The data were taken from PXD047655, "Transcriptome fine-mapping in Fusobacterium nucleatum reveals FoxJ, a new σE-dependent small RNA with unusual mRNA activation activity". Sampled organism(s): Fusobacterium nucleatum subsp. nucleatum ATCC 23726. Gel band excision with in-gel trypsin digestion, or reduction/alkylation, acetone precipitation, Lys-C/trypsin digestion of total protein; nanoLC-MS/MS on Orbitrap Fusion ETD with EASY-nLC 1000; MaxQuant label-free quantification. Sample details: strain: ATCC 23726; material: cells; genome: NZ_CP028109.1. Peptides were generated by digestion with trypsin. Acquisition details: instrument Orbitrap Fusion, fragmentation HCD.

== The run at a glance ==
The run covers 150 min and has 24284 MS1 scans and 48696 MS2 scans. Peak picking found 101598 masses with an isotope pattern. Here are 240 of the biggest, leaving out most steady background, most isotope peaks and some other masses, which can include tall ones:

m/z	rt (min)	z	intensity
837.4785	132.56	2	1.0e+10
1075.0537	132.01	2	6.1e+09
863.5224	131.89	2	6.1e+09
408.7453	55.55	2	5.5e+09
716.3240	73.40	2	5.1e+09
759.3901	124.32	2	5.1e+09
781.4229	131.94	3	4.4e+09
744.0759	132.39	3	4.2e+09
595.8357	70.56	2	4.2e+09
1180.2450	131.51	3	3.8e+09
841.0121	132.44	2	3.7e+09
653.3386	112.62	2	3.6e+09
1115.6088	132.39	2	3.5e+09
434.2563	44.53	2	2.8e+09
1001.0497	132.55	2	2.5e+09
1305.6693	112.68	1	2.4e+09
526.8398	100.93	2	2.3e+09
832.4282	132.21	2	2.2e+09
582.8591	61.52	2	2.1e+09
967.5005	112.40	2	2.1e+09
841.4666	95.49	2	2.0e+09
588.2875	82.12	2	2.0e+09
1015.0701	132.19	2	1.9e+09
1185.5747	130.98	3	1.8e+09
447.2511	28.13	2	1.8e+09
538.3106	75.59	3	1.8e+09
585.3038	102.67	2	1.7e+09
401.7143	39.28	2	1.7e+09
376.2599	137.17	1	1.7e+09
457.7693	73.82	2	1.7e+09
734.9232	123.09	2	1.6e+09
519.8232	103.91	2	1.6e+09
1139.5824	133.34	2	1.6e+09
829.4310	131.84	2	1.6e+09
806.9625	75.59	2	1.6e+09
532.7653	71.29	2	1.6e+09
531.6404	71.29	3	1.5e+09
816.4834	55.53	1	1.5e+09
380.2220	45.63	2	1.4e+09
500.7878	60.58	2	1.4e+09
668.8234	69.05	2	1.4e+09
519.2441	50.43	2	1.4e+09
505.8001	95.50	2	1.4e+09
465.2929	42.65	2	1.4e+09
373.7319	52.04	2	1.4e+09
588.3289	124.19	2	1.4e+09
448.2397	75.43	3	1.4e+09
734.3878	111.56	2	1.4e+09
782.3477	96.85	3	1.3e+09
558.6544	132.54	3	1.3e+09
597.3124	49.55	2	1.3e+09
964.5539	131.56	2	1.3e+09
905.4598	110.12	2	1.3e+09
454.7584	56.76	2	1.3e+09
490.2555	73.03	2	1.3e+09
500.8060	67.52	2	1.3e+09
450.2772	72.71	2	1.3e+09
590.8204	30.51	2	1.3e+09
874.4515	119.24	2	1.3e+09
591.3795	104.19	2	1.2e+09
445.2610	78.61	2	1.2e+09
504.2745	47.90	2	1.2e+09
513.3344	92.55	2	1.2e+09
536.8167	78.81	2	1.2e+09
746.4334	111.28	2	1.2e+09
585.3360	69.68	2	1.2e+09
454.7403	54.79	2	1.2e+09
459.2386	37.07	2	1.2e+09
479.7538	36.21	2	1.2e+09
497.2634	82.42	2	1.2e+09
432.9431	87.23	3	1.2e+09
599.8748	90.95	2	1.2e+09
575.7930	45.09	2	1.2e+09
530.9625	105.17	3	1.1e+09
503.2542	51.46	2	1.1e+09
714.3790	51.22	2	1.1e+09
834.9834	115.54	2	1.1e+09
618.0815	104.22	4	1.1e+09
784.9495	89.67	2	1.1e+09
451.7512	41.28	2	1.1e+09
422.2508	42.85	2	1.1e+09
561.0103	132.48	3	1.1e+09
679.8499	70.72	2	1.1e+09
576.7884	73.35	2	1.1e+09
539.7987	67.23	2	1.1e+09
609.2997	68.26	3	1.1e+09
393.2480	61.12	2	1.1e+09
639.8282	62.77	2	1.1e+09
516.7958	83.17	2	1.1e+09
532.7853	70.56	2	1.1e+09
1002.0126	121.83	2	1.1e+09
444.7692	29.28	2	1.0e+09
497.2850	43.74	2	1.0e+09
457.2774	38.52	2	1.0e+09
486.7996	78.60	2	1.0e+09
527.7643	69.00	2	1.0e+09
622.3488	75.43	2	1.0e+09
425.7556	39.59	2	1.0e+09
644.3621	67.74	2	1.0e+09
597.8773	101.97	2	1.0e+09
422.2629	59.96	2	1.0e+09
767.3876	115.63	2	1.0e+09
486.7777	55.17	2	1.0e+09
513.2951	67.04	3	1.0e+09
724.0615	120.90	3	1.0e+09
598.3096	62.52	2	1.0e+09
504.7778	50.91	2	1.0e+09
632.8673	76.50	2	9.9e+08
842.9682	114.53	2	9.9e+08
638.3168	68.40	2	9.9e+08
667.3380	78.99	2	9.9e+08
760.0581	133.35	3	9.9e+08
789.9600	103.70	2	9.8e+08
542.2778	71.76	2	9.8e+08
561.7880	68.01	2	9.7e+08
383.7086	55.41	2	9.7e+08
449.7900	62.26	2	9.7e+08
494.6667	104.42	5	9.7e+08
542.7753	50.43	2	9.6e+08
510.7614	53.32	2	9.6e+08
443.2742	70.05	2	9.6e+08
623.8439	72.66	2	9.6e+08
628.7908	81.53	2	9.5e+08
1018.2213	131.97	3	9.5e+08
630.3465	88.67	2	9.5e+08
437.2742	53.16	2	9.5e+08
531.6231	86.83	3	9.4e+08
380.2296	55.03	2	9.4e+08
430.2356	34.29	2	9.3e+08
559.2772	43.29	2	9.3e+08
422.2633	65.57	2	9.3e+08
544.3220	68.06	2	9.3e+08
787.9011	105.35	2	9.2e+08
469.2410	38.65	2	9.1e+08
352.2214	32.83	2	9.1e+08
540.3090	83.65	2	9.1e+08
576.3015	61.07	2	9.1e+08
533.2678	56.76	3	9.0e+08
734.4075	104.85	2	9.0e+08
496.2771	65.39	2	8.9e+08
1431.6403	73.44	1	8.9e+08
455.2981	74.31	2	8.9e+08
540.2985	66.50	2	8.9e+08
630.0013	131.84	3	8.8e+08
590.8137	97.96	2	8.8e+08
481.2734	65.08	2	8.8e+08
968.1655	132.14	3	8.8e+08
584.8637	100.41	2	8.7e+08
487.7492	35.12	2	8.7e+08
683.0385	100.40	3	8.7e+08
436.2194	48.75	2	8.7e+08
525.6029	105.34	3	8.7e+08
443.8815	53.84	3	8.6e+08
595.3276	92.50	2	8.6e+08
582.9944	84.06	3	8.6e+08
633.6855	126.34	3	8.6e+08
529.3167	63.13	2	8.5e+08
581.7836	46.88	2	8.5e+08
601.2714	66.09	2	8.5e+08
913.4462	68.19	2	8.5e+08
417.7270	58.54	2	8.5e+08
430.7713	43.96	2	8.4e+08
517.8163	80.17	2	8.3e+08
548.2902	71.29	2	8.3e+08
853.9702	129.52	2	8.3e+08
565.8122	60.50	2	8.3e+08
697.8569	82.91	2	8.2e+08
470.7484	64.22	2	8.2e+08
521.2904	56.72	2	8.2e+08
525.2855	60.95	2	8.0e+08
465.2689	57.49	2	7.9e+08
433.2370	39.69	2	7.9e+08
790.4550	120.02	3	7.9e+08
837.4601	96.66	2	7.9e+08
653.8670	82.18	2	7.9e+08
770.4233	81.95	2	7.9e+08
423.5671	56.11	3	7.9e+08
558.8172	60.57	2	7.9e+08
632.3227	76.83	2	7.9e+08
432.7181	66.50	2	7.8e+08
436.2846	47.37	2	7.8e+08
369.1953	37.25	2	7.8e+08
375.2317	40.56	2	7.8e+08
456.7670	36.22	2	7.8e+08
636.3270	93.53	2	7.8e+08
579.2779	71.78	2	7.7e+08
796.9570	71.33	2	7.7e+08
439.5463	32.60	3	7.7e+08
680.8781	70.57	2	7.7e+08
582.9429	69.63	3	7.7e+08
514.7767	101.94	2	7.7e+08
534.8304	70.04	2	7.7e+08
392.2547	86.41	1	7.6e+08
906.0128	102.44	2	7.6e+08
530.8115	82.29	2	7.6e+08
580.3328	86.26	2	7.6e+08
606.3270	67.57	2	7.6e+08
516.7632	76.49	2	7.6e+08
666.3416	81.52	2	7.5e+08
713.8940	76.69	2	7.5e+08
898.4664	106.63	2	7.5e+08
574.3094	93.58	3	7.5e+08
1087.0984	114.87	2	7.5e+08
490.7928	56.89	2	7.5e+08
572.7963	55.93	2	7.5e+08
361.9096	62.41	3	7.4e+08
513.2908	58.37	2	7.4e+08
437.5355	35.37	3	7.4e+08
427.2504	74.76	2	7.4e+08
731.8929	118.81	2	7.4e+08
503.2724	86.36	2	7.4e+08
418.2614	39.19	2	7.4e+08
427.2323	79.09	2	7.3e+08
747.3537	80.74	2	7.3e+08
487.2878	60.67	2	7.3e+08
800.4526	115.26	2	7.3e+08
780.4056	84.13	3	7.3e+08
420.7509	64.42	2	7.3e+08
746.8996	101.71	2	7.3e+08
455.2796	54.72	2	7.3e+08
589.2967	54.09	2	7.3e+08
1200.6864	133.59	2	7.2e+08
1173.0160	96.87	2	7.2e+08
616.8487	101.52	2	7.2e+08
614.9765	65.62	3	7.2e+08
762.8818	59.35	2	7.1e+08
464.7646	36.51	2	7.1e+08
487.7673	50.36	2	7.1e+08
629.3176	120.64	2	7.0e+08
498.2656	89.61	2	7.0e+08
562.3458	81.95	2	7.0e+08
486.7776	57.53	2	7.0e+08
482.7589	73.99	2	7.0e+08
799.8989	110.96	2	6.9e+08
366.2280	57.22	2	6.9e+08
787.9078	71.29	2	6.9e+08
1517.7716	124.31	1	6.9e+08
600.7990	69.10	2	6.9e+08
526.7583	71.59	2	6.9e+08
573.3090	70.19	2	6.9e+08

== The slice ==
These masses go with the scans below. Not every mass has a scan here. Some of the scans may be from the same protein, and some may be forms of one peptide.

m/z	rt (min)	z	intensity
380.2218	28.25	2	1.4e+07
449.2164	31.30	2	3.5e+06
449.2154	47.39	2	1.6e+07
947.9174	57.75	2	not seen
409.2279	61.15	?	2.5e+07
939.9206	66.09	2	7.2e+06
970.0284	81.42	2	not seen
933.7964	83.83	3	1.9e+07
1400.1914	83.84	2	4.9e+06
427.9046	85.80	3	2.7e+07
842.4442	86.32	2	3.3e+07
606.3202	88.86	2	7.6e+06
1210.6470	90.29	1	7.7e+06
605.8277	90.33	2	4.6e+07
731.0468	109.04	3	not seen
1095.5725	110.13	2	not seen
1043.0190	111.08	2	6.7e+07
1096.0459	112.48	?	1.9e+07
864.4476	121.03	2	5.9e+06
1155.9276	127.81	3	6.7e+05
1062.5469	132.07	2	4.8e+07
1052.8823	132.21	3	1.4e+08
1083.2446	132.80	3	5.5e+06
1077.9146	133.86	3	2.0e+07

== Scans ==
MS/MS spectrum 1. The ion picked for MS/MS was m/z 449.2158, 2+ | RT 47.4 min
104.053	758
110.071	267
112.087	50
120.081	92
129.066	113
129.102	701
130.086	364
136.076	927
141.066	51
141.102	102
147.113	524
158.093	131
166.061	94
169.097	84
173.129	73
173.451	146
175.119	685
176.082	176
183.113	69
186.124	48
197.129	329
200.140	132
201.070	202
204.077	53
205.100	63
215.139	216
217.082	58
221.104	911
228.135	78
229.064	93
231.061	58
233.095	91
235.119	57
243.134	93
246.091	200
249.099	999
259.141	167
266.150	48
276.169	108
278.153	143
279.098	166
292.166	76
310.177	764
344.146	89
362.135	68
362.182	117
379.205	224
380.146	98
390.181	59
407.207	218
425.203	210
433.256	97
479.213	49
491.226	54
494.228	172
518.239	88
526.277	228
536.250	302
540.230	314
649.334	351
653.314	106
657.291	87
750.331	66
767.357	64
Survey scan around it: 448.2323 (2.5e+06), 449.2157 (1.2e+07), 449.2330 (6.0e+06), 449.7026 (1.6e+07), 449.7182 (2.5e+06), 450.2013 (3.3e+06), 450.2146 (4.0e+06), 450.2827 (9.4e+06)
Peak labels: 104.053 (imm(M)); 110.071 (imm(H)); 112.087 (imm(R-NH3)); 158.093 (y1-NH3); 175.119 (y1); 221.104 (a2); 249.099 (b2); 259.141 (y2-NH3); 276.169 (y2); 362.135 (int EMT); 362.182 (b3); 390.181 (y3-NH3); 407.207 (y3); 491.226 (b4); 518.239 (y4-H2O); 536.250 (y4); 649.334 (y5)
Rank 1: (-17.03)-QHLEMTR
Chance of being right: 99%

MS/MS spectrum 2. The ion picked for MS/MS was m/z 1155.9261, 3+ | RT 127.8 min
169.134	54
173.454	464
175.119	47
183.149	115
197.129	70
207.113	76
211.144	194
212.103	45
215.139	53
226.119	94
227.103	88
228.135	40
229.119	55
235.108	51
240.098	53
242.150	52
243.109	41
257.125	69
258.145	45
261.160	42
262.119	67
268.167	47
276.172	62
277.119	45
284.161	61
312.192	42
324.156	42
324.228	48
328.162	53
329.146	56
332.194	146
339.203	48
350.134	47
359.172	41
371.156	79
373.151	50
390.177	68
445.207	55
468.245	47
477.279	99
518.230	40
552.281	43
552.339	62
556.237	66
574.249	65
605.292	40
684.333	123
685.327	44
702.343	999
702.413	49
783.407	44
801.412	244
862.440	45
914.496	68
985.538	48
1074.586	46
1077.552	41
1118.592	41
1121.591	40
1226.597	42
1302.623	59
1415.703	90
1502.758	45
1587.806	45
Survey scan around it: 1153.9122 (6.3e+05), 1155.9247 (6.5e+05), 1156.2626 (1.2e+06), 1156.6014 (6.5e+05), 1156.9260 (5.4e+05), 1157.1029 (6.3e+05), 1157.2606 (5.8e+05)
Peak labels: 169.134 (int VP-CO); 183.149 (int LP-CO); 197.129 (int VP); 211.144 (int LP); 227.103 (int PE); 229.119 (int VE); 243.109 (int NQ); 257.125 (int QQ); 258.145 (y2-NH3); 262.119 (b2); 276.172 (int FK); 277.119 (int EF); 324.156 (int PEP); 324.228 (int PLI); 332.194 (y3); 371.156 (int PGTD); 373.151 (b3-NH3); 390.177 (b3); 552.281 (int EFFK); 552.339 (int PLILD); 556.237 (int PGTDGQ); 605.292 (y6); 684.333 (y7-H2O); 702.343 (y7); 783.407 (y8-H2O); 801.412 (y8); 914.496 (y9); 985.538 (y10); 1302.623 (y13); 1415.703 (y14)
Rank 1: FNQQYGVEFFKLPEPLILDDSAIVPGTDGQK
Chance of being right: 90%

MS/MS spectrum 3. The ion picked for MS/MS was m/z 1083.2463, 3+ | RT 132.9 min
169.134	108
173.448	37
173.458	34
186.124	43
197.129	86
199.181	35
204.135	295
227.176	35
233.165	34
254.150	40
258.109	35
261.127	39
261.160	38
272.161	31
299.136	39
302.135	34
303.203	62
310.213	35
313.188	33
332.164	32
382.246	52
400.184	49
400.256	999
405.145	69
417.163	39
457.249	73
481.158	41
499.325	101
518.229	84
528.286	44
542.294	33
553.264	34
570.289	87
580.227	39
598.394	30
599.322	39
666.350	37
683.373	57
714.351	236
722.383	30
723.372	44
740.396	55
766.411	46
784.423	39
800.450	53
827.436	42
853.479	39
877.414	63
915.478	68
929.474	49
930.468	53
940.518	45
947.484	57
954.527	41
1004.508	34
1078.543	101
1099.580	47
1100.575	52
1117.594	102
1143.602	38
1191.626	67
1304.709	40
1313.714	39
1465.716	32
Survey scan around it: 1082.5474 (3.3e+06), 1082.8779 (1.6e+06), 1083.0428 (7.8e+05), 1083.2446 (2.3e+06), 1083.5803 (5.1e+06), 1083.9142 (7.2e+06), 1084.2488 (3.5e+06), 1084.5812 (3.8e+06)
Peak labels: 169.134 (int PV-CO); 186.124 (y2-H2O); 197.129 (int PV); 199.181 (int LL-CO); 204.135 (y2); 227.176 (int LL); 254.150 (int PVG); 258.109 (int AAD); 261.127 (int LM(+15.99)); 272.161 (int TGL); 299.136 (int PSN); 302.135 (int SDV); 303.203 (y3); 310.213 (int PVL); 332.164 (int LM(+15.99)A); 382.246 (y4-H2O); 400.184 (int PSNT); 400.256 (y4); 405.145 (int M(+15.99)AAD); 417.163 (int DSDV); 457.249 (int PVLM(+15.99)); 481.158 (int YDSD); 499.325 (y5); 528.286 (int PVLM(+15.99)A); 542.294 (a6); 553.264 (b6-NH3); 570.289 (b6); 598.394 (y6); 599.322 (int PVLM(+15.99)AA); 722.383 (b8-H2O); 723.372 (b8-NH3); 740.396 (b8); 800.450 (y8); 853.479 (b9); 915.478 (y9); 954.527 (b10); 1078.543 (y10); 1099.580 (b11-H2O); 1100.575 (b11-H2O iso1); 1117.594 (b11); 1191.626 (y11); 1304.709 (y12); 1313.714 (b13)
Rank 1: GIPSNTGLLTYPVLM(+15.99)AADILIYDSDVVPVGK
Chance of being right: 99%

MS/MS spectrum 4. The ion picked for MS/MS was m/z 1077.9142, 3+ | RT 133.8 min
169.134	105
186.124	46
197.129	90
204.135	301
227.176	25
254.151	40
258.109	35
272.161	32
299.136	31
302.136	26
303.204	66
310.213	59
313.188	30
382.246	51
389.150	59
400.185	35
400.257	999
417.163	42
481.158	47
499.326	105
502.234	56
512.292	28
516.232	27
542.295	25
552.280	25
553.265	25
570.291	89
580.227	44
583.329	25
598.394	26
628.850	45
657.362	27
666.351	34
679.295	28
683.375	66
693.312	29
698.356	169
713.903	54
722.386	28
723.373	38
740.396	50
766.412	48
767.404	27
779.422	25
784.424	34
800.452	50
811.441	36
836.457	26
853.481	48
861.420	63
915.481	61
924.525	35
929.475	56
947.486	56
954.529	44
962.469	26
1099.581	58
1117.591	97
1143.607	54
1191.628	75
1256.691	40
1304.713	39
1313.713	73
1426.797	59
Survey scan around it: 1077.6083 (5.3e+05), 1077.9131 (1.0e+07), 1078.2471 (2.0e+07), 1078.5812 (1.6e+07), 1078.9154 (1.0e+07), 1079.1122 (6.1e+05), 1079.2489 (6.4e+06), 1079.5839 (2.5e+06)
Compared with scan 3, this peptide measures about 16.00 Da lighter. Shared peaks include that scan's y3, y4, y5, y6, y8, y9, y11 and y12.
Peak labels: 169.134 (int PV-CO); 186.124 (y2-H2O); 197.129 (int PV); 204.135 (y2); 227.176 (int LL); 254.151 (int PVG); 258.109 (int AAD); 272.161 (int TGL); 299.136 (int PSN); 302.136 (int SDV); 303.204 (y3); 310.213 (int PVL); 382.246 (y4-H2O); 389.150 (int MAAD); 400.185 (int PSNT); 400.257 (y4); 417.163 (int DSDV); 481.158 (int YDSD); 499.326 (y5); 512.292 (int PVLMA); 542.295 (a6); 552.280 (b6-H2O); 553.265 (b6-NH3); 570.291 (b6); 583.329 (int PVLMAA); 598.394 (y6); 722.386 (b8-H2O); 723.373 (b8-NH3); 740.396 (b8); 800.452 (y8); 836.457 (b9-NH3); 853.481 (b9); 915.481 (y9); 954.529 (b10); 1099.581 (b11-H2O); 1117.591 (b11); 1191.628 (y11); 1304.713 (y12); 1313.713 (b13); 1426.797 (b14)
Rank 1: GIPSNTGLLTYPVLMAADILIYDSDVVPVGK
Chance of being right: 98%

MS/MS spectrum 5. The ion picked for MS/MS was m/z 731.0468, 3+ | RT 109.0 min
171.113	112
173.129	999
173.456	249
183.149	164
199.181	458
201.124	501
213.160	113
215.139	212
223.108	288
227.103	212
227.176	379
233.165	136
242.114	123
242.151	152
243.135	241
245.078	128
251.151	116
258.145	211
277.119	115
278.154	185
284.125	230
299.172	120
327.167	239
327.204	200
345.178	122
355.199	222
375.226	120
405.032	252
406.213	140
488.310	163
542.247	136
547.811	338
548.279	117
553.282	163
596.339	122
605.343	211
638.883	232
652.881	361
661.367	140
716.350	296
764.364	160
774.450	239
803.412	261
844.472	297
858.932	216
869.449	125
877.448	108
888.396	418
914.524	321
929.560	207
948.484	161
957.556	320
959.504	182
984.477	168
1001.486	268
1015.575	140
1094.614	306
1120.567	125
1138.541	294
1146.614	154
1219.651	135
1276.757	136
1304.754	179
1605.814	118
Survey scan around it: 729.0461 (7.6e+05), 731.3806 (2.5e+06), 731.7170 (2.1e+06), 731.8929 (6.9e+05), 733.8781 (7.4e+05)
Peak labels: 173.129 (a2); 201.124 (b2); 242.114 (int PSG); 258.145 (int LSG); 278.154 (y2); 299.172 (int GIQ); 327.167 (b4-H2O); 345.178 (b4); 355.199 (int PSGI); 406.213 (y4); 553.282 (y5); 605.343 (int PSGILH); 716.350 (y6); 803.412 (y15++); 858.932 (y16-NH3++); 888.396 (y8); 948.484 (b19-H2O++); 1001.486 (y9); 1138.541 (y10); 1605.814 (y15)
Rank 1: SLSGIQPSGILHIGN(+0.98)YFGAMK
Chance of being right: 98%

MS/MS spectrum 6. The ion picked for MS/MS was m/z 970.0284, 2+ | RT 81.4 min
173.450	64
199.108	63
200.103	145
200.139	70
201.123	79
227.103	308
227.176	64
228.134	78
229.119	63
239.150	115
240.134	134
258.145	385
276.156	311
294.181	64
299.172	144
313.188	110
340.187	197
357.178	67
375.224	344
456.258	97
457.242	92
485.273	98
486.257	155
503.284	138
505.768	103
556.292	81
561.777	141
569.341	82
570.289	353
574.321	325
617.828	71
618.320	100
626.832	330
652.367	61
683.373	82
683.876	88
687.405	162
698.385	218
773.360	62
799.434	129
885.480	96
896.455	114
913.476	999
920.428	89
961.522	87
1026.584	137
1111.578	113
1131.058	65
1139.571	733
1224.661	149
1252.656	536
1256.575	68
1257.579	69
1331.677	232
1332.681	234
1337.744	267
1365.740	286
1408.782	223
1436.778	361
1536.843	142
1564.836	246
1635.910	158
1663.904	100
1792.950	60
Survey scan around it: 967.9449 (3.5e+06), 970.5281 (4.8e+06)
Peak labels: 199.108 (int PE-CO); 200.103 (int AQ); 200.139 (int QV-CO); 201.123 (int VE-CO); 227.103 (int PE); 227.176 (int LL); 228.134 (int QV); 229.119 (int VE); 239.150 (b2-NH3); 258.145 (y2-H2O); 276.156 (y2); 299.172 (int AQV); 313.188 (int LAQ); 340.187 (int PEL); 357.178 (int QVE); 375.224 (y3); 456.258 (b4); 457.242 (b8++); 485.273 (y4-H2O); 486.257 (y4-NH3); 503.284 (y4); 505.768 (b9++); 561.777 (b10-NH3++); 569.341 (b5); 570.289 (b10++); 574.321 (y5); 617.828 (b11-H2O++); 618.320 (b11-NH3++); 626.832 (b11++); 652.367 (int PELLAQ); 683.373 (b12++); 683.876 (b12++ iso1); 687.405 (y6); 698.385 (b6); 799.434 (b7); 885.480 (a8); 896.455 (b8-NH3); 913.476 (b8); 961.522 (prec-NH3++); 1026.584 (y9); 1111.578 (a10); 1139.571 (b10); 1224.661 (a11); 1252.656 (b11); 1337.744 (a12); 1365.740 (b12); 1408.782 (a13); 1436.778 (b13); 1536.843 (a14); 1564.836 (b14); 1635.910 (a15); 1663.904 (b15); 1792.950 (b16)
Rank 1: VRAELETNPELLAQVEK
Chance of being right: 99%

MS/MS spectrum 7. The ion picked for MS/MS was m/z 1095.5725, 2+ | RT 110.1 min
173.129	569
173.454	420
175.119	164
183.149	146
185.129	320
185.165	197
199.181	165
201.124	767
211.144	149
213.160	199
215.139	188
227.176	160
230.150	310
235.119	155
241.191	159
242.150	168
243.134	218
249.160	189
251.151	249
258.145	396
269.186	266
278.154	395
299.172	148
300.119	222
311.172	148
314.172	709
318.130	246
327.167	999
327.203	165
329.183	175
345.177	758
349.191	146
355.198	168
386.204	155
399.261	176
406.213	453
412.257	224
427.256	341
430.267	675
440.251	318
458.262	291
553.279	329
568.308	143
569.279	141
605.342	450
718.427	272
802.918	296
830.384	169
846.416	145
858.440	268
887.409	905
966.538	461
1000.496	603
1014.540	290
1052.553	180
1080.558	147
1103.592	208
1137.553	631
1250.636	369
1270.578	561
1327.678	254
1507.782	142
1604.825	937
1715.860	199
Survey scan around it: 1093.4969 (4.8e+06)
Relative to scan 5, this peptide measures about 0.99 Da lighter. The peaks in common include that scan's b2, b4, y2, y4 and y5. Moved by the same mass, divided by the ion's charge: scan 5's y8 to 887.409, y9 to 1000.496, y10 to 1137.553, y15 to 1604.825, y15++ to 802.918.
Peak labels: 173.129 (a2); 199.181 (int IL-CO); 201.124 (b2); 227.176 (int IL); 242.150 (int IQ); 251.151 (int LH); 258.145 (int LSG); 278.154 (y2); 299.172 (int GIQ); 327.167 (b4-H2O); 345.177 (b4); 349.191 (y3); 355.198 (int PSGI); 386.204 (int SGIQ); 406.213 (y4); 430.267 (a5); 440.251 (b5-H2O); 458.262 (b5); 553.279 (y5); 568.308 (b6-H2O); 569.279 (y10++); 605.342 (int PSGILH); 802.918 (y15++); 830.384 (y7); 858.440 (y16-NH3++); 887.409 (y8); 1000.496 (y9); 1137.553 (y10); 1250.636 (y11); 1507.782 (y14); 1604.825 (y15); 1715.860 (y16-NH3)
Rank 1: SLSGIQPSGILHIGNYFGAMK
Chance of being right: 98%

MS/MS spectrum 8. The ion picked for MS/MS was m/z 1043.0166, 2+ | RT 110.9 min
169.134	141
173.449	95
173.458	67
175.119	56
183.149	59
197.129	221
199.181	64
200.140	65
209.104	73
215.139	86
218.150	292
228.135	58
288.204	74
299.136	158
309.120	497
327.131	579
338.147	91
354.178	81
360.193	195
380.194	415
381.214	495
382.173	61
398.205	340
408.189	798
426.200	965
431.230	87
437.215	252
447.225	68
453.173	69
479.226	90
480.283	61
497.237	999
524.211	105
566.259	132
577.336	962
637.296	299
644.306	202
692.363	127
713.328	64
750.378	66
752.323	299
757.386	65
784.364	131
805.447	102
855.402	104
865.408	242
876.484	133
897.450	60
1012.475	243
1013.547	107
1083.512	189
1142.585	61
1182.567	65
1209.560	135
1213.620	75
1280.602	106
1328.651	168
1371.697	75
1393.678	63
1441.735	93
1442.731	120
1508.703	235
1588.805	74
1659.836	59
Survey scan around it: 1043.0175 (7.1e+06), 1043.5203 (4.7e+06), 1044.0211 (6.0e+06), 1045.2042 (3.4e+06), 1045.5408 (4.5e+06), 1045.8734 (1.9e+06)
Peak labels: 169.134 (int PV-CO); 197.129 (int PV); 200.140 (y2-H2O); 209.104 (int HA); 218.150 (y2); 299.136 (a4); 309.120 (b4-H2O); 327.131 (b4); 338.147 (int AEH); 360.193 (int PVY); 381.214 (y3); 398.205 (a5); 408.189 (b5-H2O); 426.200 (b5); 431.230 (int PVYA); 437.215 (int HALD); 447.225 (int AFID); 453.173 (int DAEH); 479.226 (b6-H2O); 480.283 (y4); 497.237 (b6); 577.336 (y5); 644.306 (b7); 692.363 (y6); 757.386 (b8); 805.447 (y7); 876.484 (y8); 1013.547 (y9); 1142.585 (y10); 1209.560 (b12); 1213.620 (y11); 1280.602 (b13); 1328.651 (y12); 1393.678 (b14); 1441.735 (y13); 1442.731 (y13 iso1); 1508.703 (b15); 1588.805 (y14); 1659.836 (y15)
Rank 1: (-17.03)-QGGTVAFIDAEHALDPVYAK
Chance of being right: 99%

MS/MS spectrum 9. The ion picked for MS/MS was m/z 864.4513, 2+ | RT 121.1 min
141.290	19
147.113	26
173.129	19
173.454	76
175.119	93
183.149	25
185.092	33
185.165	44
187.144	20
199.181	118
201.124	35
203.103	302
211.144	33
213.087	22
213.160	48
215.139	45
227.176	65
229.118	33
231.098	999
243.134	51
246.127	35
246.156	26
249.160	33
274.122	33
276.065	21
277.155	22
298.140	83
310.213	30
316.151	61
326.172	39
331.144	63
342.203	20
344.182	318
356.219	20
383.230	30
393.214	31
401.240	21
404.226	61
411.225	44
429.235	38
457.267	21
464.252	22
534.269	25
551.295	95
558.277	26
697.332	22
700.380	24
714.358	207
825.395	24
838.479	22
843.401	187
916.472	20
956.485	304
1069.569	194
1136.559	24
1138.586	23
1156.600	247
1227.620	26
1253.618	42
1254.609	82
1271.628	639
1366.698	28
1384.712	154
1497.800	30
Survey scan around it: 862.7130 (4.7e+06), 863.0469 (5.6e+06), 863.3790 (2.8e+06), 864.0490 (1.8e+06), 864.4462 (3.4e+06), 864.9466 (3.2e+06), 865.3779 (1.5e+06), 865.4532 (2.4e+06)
Peak labels: 173.129 (int SI-CO); 175.119 (y1); 199.181 (int LL-CO); 201.124 (int SI); 203.103 (a2); 213.087 (b2-H2O); 215.139 (int EL-CO); 227.176 (int LL); 229.118 (int LN(+0.98)); 231.098 (b2); 243.134 (int EL); 246.156 (y2); 298.140 (int LN(+0.98)S-H2O); 316.151 (int LN(+0.98)S); 326.172 (b3-H2O); 342.203 (int LLN(+0.98)); 344.182 (b3); 356.219 (int ELL); 404.226 (y4); 429.235 (int LLN(+0.98)S); 457.267 (b4); 534.269 (y5-NH3); 551.295 (y5); 697.332 (y6-NH3); 714.358 (y6); 825.395 (y7-H2O); 843.401 (y7); 956.485 (y8); 1069.569 (y9); 1138.586 (y10-H2O); 1156.600 (y10); 1253.618 (y11-H2O); 1254.609 (y11-NH3); 1271.628 (y11); 1366.698 (y12-H2O); 1384.712 (y12); 1497.800 (y13)
Rank 1: TELLN(+0.98)SILEYFGTAR
Chance of being right: 99%

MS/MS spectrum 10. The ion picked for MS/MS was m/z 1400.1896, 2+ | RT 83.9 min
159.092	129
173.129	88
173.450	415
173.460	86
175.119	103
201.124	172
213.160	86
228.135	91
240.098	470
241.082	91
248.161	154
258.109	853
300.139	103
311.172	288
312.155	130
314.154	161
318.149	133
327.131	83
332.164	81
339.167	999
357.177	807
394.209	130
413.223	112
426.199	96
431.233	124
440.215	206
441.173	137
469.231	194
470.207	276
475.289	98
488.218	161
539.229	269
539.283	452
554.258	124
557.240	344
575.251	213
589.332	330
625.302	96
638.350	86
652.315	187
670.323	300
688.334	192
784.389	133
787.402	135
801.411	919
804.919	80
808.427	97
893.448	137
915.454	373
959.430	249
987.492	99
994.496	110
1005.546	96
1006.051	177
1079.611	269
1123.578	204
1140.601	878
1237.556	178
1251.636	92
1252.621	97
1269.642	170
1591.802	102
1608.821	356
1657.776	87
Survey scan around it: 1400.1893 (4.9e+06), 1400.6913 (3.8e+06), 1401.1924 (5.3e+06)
Peak labels: 173.129 (int SI-CO); 201.124 (int SI); 213.160 (int IV); 228.135 (int QV); 240.098 (b2-H2O); 241.082 (b2-NH3); 248.161 (y2); 258.109 (b2); 300.139 (int VMS-H2O); 314.154 (int MSI-H2O); 318.149 (int VMS); 327.131 (int NPD); 332.164 (int MSI); 339.167 (b3-H2O); 357.177 (b3); 431.233 (int VMSI); 441.173 (int NPDN); 469.231 (int PLEE); 470.207 (b4-H2O); 475.289 (y4); 488.218 (b4); 554.258 (int PDNNI); 557.240 (b5-H2O); 575.251 (b5); 589.332 (y5); 670.323 (b6-H2O); 688.334 (b6); 784.389 (y7-NH3); 787.402 (b7); 801.411 (y7); 804.919 (y14++); 915.454 (y8); 1123.578 (y10-NH3); 1140.601 (y10); 1251.636 (y11-H2O); 1252.621 (y11-NH3); 1269.642 (y11); 1591.802 (y14-NH3); 1608.821 (y14)
Rank 1: EQVMSIVTDSTPLEEPKNPDNNITK
Chance of being right: 99%

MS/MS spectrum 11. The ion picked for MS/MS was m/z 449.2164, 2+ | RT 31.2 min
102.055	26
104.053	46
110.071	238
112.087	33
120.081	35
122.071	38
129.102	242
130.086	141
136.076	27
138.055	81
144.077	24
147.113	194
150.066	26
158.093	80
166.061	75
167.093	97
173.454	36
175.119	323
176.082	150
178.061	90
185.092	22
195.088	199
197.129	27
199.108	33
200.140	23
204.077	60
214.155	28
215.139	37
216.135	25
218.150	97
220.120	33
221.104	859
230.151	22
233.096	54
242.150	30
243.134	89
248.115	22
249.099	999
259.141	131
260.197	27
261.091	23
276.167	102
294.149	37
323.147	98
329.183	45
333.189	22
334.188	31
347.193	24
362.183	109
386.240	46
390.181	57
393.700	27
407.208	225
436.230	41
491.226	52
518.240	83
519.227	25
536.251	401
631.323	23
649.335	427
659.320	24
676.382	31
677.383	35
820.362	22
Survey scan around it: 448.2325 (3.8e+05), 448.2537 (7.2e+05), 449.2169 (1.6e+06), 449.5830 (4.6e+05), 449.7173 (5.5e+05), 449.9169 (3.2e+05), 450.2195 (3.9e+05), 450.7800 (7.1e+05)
The same precursor as scan 1, but 16 min earlier. Recurring here: that scan's b2, b3, b4, y1, y2, y3, y4 and y5.
Peak labels: 102.055 (imm(E)); 104.053 (imm(M)); 110.071 (imm(H)); 112.087 (imm(R-NH3)); 158.093 (y1-NH3); 175.119 (y1); 215.139 (int LE-CO); 221.104 (a2); 233.096 (int MT); 243.134 (int LE); 249.099 (b2); 259.141 (y2-NH3); 261.091 (int EM); 276.167 (y2); 334.188 (a3); 362.183 (b3); 390.181 (y3-NH3); 393.700 (y6++); 407.208 (y3); 491.226 (b4); 518.240 (y4-H2O); 519.227 (y4-NH3); 536.251 (y4); 631.323 (y5-H2O); 649.335 (y5)
Rank 1: (-17.03)-QHLEMTR
Chance of being right: 99%

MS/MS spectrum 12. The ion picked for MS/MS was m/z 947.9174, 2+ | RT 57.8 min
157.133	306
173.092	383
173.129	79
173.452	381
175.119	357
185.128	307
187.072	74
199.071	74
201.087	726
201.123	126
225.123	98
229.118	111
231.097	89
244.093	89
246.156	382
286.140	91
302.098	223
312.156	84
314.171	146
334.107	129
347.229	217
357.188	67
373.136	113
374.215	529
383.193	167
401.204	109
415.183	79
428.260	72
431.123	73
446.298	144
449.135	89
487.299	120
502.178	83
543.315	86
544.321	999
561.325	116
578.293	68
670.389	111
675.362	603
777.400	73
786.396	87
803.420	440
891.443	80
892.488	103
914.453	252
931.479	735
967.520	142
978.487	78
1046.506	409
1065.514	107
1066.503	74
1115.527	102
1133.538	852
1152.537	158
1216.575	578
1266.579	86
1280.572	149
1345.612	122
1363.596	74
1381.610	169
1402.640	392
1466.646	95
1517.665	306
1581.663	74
Peak labels: 173.092 (a2); 175.119 (y1); 187.072 (int GE); 201.087 (b2); 201.123 (int ID-CO); 229.118 (int ID); 244.093 (int DQ); 246.156 (y2); 286.140 (int IDG); 302.098 (int DGE); 314.171 (b3); 334.107 (int GEM(+15.99)); 357.188 (y3-NH3); 374.215 (y3); 415.183 (int EIDG); 449.135 (int DGEM(+15.99)); 487.299 (y4); 544.321 (y5); 675.362 (y6); 786.396 (y7-NH3); 803.420 (y7); 914.453 (y8-NH3); 931.479 (y8); 1046.506 (y9); 1115.527 (y10-H2O); 1133.538 (y10); 1216.575 (y11-CH4SO); 1280.572 (y11); 1345.612 (y12-CH4SO); 1402.640 (y13-CH4SO); 1466.646 (y13); 1517.665 (y14-CH4SO); 1581.663 (y14)
Rank 1: AEIDGEM(+15.99)SDQQMGLQAR
Chance of being right: 99%

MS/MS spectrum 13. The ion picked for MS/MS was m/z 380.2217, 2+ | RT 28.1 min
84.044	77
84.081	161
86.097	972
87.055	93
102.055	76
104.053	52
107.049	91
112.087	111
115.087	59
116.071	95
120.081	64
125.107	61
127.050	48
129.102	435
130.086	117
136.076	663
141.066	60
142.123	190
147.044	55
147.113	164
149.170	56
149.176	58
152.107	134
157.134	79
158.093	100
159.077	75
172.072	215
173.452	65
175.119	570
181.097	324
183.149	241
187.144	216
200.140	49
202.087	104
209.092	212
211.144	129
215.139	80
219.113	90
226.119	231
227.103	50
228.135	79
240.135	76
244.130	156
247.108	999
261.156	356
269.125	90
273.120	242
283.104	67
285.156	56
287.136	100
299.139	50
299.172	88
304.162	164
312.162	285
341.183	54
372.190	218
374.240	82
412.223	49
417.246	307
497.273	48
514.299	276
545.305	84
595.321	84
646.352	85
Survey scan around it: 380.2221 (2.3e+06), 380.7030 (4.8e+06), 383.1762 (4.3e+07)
Peak labels: 84.081 (imm(K-NH3)); 86.097 (imm(L/I)); 87.055 (imm(N)); 129.102 (y1-H2O); 130.086 (y1-NH3); 147.113 (y1); 187.144 (a2); 215.139 (b2); 244.130 (y2-NH3); 261.156 (y2); 273.120 (int TGN); 285.156 (int GNL); 374.240 (y3); 545.305 (y5); 595.321 (b6-H2O); 646.352 (y6)
Rank 1: LTGNLNK
Chance of being right: 99%

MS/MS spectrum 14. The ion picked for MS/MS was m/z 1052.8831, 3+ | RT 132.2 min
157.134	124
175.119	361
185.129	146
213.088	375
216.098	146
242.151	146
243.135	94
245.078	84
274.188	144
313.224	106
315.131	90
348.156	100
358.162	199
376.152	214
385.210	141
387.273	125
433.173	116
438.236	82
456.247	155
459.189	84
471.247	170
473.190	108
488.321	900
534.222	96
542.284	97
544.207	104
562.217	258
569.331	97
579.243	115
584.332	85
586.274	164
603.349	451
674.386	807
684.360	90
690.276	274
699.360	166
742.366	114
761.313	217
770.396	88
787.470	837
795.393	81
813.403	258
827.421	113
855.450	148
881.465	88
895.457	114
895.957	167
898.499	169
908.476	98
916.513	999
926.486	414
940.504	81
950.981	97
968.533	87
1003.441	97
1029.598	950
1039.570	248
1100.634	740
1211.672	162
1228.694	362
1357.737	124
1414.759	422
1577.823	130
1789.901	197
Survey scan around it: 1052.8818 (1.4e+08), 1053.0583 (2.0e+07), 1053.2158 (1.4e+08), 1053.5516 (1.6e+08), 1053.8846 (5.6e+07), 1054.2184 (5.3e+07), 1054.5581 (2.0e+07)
Peak labels: 157.134 (a2); 175.119 (y1); 185.129 (b2); 213.088 (int PD); 216.098 (int SQ); 242.151 (b3); 243.135 (int EL); 245.078 (int DE); 274.188 (y2); 315.131 (int GEQ); 358.162 (int IDE); 376.152 (int PDY); 385.210 (int LGVD); 387.273 (y3); 433.173 (int PDYG); 438.236 (b5-H2O); 456.247 (b5); 471.247 (int IDEL); 473.190 (int DIDE); 488.321 (y4); 562.217 (int PDYGE); 569.331 (b6); 603.349 (y5); 674.386 (y6); 684.360 (b7); 690.276 (int PDYGEQ); 787.470 (y7); 795.393 (b8-H2O); 813.403 (b8); 895.457 (y16++); 895.957 (y16++ iso1); 898.499 (y8-H2O); 908.476 (b9-H2O); 916.513 (y8); 926.486 (b9); 1029.598 (y9); 1039.570 (b10); 1100.634 (y10); 1211.672 (y11-NH3); 1228.694 (y11); 1357.737 (y12); 1414.759 (y13); 1577.823 (y14); 1789.901 (y16)
Rank 1: ALGVDIDELLISQPDYGEQALEIADTLVR
Chance of being right: 99%

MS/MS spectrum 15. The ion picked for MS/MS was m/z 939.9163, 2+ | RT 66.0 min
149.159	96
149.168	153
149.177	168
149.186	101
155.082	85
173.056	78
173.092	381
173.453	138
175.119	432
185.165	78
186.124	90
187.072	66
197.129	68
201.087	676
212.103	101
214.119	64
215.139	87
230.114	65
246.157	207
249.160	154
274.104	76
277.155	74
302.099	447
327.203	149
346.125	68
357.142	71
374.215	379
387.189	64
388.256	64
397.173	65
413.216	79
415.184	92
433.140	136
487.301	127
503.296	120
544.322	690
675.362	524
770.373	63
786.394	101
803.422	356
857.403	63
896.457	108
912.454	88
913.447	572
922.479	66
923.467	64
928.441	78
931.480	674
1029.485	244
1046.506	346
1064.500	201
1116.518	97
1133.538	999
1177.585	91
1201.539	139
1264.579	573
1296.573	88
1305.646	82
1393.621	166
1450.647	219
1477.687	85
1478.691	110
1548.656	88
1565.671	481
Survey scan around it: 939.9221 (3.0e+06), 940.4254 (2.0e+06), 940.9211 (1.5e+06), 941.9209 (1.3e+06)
Compared with scan 12, the neutral mass is about 16.00 Da lighter. Recurring here: that scan's y3, y4, y5, y6, y7, y8, y9 and y10. Shifted by that mass: that scan's y11 to 1264.579, y13 to 1450.647, y14 to 1565.671.
Peak labels: 173.056 (int DG); 173.092 (a2); 175.119 (y1); 187.072 (int GE); 201.087 (b2); 246.157 (y2); 302.099 (int DGE); 374.215 (y3); 415.184 (int EIDG); 433.140 (int DGEM); 487.301 (y4); 544.322 (y5); 675.362 (y6); 786.394 (y7-NH3); 803.422 (y7); 931.480 (y8); 1029.485 (y9-NH3); 1046.506 (y9); 1116.518 (y10-NH3); 1133.538 (y10); 1264.579 (y11); 1393.621 (y12); 1450.647 (y13); 1548.656 (y14-NH3); 1565.671 (y14)
Rank 1: AEIDGEMSDQQMGLQAR
Chance of being right: 99%

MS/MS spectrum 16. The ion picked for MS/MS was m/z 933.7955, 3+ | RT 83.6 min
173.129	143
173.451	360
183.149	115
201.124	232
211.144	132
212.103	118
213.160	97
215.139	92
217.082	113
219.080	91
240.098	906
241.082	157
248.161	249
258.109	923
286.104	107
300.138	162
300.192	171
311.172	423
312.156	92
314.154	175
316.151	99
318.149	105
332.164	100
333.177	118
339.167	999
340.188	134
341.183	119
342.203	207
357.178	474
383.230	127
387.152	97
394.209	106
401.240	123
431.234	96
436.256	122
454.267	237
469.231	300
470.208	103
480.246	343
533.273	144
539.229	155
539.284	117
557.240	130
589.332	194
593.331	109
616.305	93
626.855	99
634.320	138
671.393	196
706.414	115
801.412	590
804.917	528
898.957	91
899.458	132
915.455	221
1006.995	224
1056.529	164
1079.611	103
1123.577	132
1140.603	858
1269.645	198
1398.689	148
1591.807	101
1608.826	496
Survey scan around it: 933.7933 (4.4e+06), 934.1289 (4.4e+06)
The same neutral mass as scan 10, in a different charge state and at about the same time. Recurring here: that scan's y2, y5, y7, y8, y10, y11, y14 and y14++.
Peak labels: 173.129 (int SI-CO); 183.149 (int PL-CO); 201.124 (int SI); 211.144 (int PL); 212.103 (int NP); 213.160 (int IV); 215.139 (int IT); 217.082 (int TD); 219.080 (int MS); 240.098 (b2-H2O); 241.082 (b2-NH3); 248.161 (y2); 258.109 (b2); 300.138 (int VMS-H2O); 300.192 (int SIV); 314.154 (int MSI-H2O); 316.151 (int VTD); 318.149 (int VMS); 332.164 (int MSI); 339.167 (b3-H2O); 340.188 (int PLE); 357.178 (b3); 401.240 (int SIVT); 431.234 (int VMSI); 469.231 (int PLEE); 470.208 (b4-H2O); 557.240 (b5-H2O); 589.332 (y5); 801.412 (y7); 804.917 (y14++); 898.957 (y16++); 899.458 (y16++ iso1); 915.455 (y8); 1006.995 (y18++); 1056.529 (y19++); 1123.577 (y10-NH3); 1140.603 (y10); 1269.645 (y11); 1398.689 (y12); 1591.807 (y14-NH3); 1608.826 (y14)
Rank 1: EQVMSIVTDSTPLEEPKNPDNNITK
Chance of being right: 99%

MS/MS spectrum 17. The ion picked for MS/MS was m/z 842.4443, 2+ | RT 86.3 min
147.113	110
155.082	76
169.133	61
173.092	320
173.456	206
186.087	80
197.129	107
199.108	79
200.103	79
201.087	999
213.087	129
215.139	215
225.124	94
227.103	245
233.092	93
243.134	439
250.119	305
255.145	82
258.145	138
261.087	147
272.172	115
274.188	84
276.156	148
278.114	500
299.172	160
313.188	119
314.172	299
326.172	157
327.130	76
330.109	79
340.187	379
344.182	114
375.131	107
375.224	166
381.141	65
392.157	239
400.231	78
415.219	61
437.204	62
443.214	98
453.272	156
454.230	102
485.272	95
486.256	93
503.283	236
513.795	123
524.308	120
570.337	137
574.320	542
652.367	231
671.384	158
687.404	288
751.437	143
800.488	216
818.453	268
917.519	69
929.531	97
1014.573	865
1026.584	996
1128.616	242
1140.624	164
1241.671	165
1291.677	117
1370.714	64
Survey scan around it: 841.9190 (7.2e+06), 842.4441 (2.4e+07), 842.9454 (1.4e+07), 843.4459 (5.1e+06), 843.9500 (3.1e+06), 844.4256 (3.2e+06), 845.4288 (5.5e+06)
Against scan 6, this peptide measures about 255.17 Da lighter. The peaks in common include scan 6's y2, y3, y4, y5, y6 and y9. Shifted by that mass: that scan's b4 to 201.087 (b2 here), b5 to 314.172 (b3 here), b6 to 443.214 (b4 here).
Peak labels: 147.113 (y1); 173.092 (a2); 199.108 (int PE-CO); 200.103 (int AQ); 201.087 (b2); 215.139 (int EL-CO); 225.124 (int EL-H2O); 227.103 (int PE); 243.134 (int EL); 258.145 (y2-H2O); 276.156 (y2); 299.172 (int AQV); 313.188 (int LAQ); 314.172 (b3); 326.172 (int LET-H2O); 340.187 (int PEL); 344.182 (int LET); 375.224 (y3); 415.219 (a4); 443.214 (b4); 453.272 (int PELL); 454.230 (int NPEL); 485.272 (y4-H2O); 486.256 (y4-NH3); 503.283 (y4); 513.795 (y9++); 524.308 (int PELLA); 574.320 (y5); 652.367 (int PELLAQ); 687.404 (y6); 800.488 (y7); 929.531 (y8); 1026.584 (y9); 1140.624 (y10); 1241.671 (y11); 1370.714 (y12)
Rank 1: AELETNPELLAQVEK
Chance of being right: 99%
Likely interfering peptide: NYNYNPVFTGIQPR (2+, m/z 841.92): 272.172 (y2); 278.114 (b2); 392.157 (b3); 400.231 (y3); 570.337 (y5); 671.384 (y6); 818.453 (y7); 917.519 (y8); 1014.573 (y9); 1128.616 (y10); 1291.677 (y11)

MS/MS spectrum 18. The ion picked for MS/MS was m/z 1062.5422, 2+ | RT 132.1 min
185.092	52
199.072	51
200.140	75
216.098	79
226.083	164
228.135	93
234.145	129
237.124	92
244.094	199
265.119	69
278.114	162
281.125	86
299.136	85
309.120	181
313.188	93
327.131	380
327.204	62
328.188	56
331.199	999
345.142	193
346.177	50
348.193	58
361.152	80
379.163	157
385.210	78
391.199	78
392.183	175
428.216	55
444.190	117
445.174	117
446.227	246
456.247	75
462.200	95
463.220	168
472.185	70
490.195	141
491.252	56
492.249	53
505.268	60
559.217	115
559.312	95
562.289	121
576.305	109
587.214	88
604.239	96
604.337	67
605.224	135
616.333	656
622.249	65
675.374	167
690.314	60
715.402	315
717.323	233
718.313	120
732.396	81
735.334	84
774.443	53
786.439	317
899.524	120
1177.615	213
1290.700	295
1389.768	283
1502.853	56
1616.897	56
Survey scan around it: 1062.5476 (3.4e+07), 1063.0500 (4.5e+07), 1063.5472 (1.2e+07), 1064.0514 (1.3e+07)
Peak labels: 185.092 (int PS); 200.140 (int NI-CO); 216.098 (a2); 226.083 (b2-H2O); 228.135 (int NI); 234.145 (y2); 237.124 (int TY-CO); 244.094 (b2); 265.119 (int TY); 278.114 (int YN); 313.188 (y3-H2O); 327.131 (b3-H2O); 327.204 (int NIV); 328.188 (int VLD); 331.199 (y3); 345.142 (b3); 348.193 (int YLA); 361.152 (int NTY-H2O); 379.163 (int NTY); 385.210 (int VGLD); 391.199 (int YNI); 392.183 (int LDY); 428.216 (y4-H2O); 446.227 (y4); 463.220 (int DYLA); 490.195 (b4-H2O); 491.252 (int VLDY); 492.249 (int TYNI); 505.268 (int LDYL); 559.312 (y5); 604.239 (b5-H2O); 605.224 (b5-NH3); 616.333 (y6); 622.249 (b5); 715.402 (y7); 717.323 (b6-H2O); 718.313 (b6-NH3); 735.334 (b6); 786.439 (y8); 899.524 (y9); 1177.615 (y11); 1290.700 (y12); 1389.768 (y13); 1502.853 (y14); 1616.897 (y15)
Rank 1: ENTYNIVLDYLAVGLDPSK
Chance of being right: 90%

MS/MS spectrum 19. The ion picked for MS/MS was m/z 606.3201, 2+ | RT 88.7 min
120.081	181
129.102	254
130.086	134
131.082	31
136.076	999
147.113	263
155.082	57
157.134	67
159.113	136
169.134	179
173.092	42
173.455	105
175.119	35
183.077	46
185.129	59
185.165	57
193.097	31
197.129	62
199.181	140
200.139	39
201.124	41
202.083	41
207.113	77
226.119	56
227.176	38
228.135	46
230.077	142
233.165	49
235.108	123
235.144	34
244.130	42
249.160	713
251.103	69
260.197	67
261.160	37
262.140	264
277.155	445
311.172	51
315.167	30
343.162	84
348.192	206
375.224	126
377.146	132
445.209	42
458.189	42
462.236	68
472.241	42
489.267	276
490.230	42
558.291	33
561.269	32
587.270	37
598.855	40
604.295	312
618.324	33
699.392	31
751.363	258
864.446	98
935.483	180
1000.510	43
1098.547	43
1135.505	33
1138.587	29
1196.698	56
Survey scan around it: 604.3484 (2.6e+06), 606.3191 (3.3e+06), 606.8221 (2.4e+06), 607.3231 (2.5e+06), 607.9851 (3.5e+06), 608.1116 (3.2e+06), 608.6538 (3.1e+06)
Peak labels: 120.081 (imm(F)); 129.102 (y1-H2O); 130.086 (y1-NH3); 136.076 (imm(Y)); 147.113 (y1); 157.134 (int AL-CO); 185.129 (int AL); 200.139 (int NI-CO); 202.083 (int N(+0.98)N-CO); 207.113 (int YA-CO); 228.135 (int NI); 230.077 (int N(+0.98)N); 233.165 (int LF-CO); 235.108 (int YA); 244.130 (y2-H2O); 249.160 (a2); 261.160 (int LF); 262.140 (y2); 277.155 (b2); 343.162 (int N(+0.98)NI); 348.192 (b3); 375.224 (y3); 377.146 (int FN(+0.98)N); 458.189 (int N(+0.98)NID); 472.241 (y4-NH3); 489.267 (y4); 490.230 (int LFN(+0.98)N); 587.270 (y5-NH3); 604.295 (y5); 751.363 (y6); 864.446 (y7); 935.483 (y8); 1098.547 (y9)
Rank 1: IYALFN(+0.98)NIDK
Chance of being right: 98%

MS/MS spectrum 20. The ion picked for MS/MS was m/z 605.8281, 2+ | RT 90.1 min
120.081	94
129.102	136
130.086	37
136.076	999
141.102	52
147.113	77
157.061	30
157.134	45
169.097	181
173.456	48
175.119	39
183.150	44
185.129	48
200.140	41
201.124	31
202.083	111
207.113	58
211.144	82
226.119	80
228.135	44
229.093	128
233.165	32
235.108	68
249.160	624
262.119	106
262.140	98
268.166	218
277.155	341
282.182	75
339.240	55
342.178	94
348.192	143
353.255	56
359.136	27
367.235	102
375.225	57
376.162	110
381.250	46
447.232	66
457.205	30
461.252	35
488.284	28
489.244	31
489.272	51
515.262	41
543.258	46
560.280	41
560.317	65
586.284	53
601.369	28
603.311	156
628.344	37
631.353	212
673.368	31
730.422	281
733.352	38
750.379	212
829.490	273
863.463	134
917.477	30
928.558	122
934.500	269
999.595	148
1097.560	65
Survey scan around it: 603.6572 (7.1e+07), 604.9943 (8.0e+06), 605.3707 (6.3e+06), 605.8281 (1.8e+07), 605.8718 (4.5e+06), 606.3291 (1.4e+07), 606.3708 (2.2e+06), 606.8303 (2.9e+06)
Compared with scan 19, this peptide measures about 0.98 Da lighter. The peaks in common include that scan's b2, b3, y1, y2, y3 and y4. Moved by the same mass: scan 19's y5 to 603.311, y6 to 750.379, y7 to 863.463, y8 to 934.500, y9 to 1097.560.
Peak labels: 120.081 (imm(F)); 129.102 (y1-H2O); 130.086 (y1-NH3); 136.076 (imm(Y)); 147.113 (y1); 157.134 (int AL-CO); 185.129 (int AL); 200.140 (int NI-CO); 207.113 (int YA-CO); 228.135 (int NI); 229.093 (int NN); 235.108 (int YA); 249.160 (a2); 262.119 (int FN); 262.140 (y2); 277.155 (b2); 342.178 (int NNI); 348.192 (b3); 375.225 (y3); 376.162 (int FNN); 457.205 (int NNID); 489.244 (int LFNN); 489.272 (y4); 586.284 (y5-NH3); 603.311 (y5); 733.352 (y6-NH3); 750.379 (y6); 863.463 (y7); 917.477 (y8-NH3); 934.500 (y8); 1097.560 (y9)
Rank 1: IYALFNNIDK
Chance of being right: 99%
Likely interfering peptide: IPAVVVAISGGAR (2+, m/z 605.37): 175.119 (y1); 211.144 (b2); 282.182 (b3); 381.250 (b4); 447.232 (y5); 560.317 (y6); 631.353 (y7); 730.422 (y8); 829.490 (y9); 928.558 (y10); 999.595 (y11)

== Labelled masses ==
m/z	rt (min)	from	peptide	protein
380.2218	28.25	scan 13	LTGNLNK	recA
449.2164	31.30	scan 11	(-17.03)-QHLEMTR	trpS
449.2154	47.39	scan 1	(-17.03)-QHLEMTR	trpS
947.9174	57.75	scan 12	AEIDGEM(+15.99)SDQQMGLQAR	recA
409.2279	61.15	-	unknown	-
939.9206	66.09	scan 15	AEIDGEMSDQQMGLQAR	recA
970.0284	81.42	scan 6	VRAELETNPELLAQVEK	a variant or close relative of recA
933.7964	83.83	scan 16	EQVMSIVTDSTPLEEPKNPDNNITK	a variant or close relative of trpS
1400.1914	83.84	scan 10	EQVMSIVTDSTPLEEPKNPDNNITK	a variant or close relative of trpS
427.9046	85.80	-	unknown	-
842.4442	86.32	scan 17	AELETNPELLAQVEK	a variant or close relative of recA
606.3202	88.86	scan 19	IYALFN(+0.98)NIDK	trpS
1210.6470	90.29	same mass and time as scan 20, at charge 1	IYALFNNIDK	trpS
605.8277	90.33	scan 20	IYALFNNIDK	trpS
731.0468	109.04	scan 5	SLSGIQPSGILHIGN(+0.98)YFGAMK	trpS
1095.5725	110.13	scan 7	SLSGIQPSGILHIGNYFGAMK	trpS
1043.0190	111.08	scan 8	(-17.03)-QGGTVAFIDAEHALDPVYAK	recA
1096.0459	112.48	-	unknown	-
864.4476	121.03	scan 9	TELLN(+0.98)SILEYFGTAR	trpS
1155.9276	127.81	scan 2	FNQQYGVEFFKLPEPLILDDSAIVPGTDGQK	trpS
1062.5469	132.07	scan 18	ENTYNIVLDYLAVGLDPSK	trpS
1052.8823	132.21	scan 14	ALGVDIDELLISQPDYGEQALEIADTLVR	recA
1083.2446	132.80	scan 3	GIPSNTGLLTYPVLM(+15.99)AADILIYDSDVVPVGK	trpS
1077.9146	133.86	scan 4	GIPSNTGLLTYPVLMAADILIYDSDVVPVGK	trpS

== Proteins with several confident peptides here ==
- Scans 1, 2, 3, 4, 5, 7, 9, 10, 11, 16, 18, 19 and 20: 8 peptides of Tryptophan--tRNA ligase (trpS, Q8RGA3) or of its close relatives.
- Scans 6, 8, 12, 13, 14, 15 and 17: 6 peptides of Protein RecA (recA, Q8RFY0) or of its close relatives.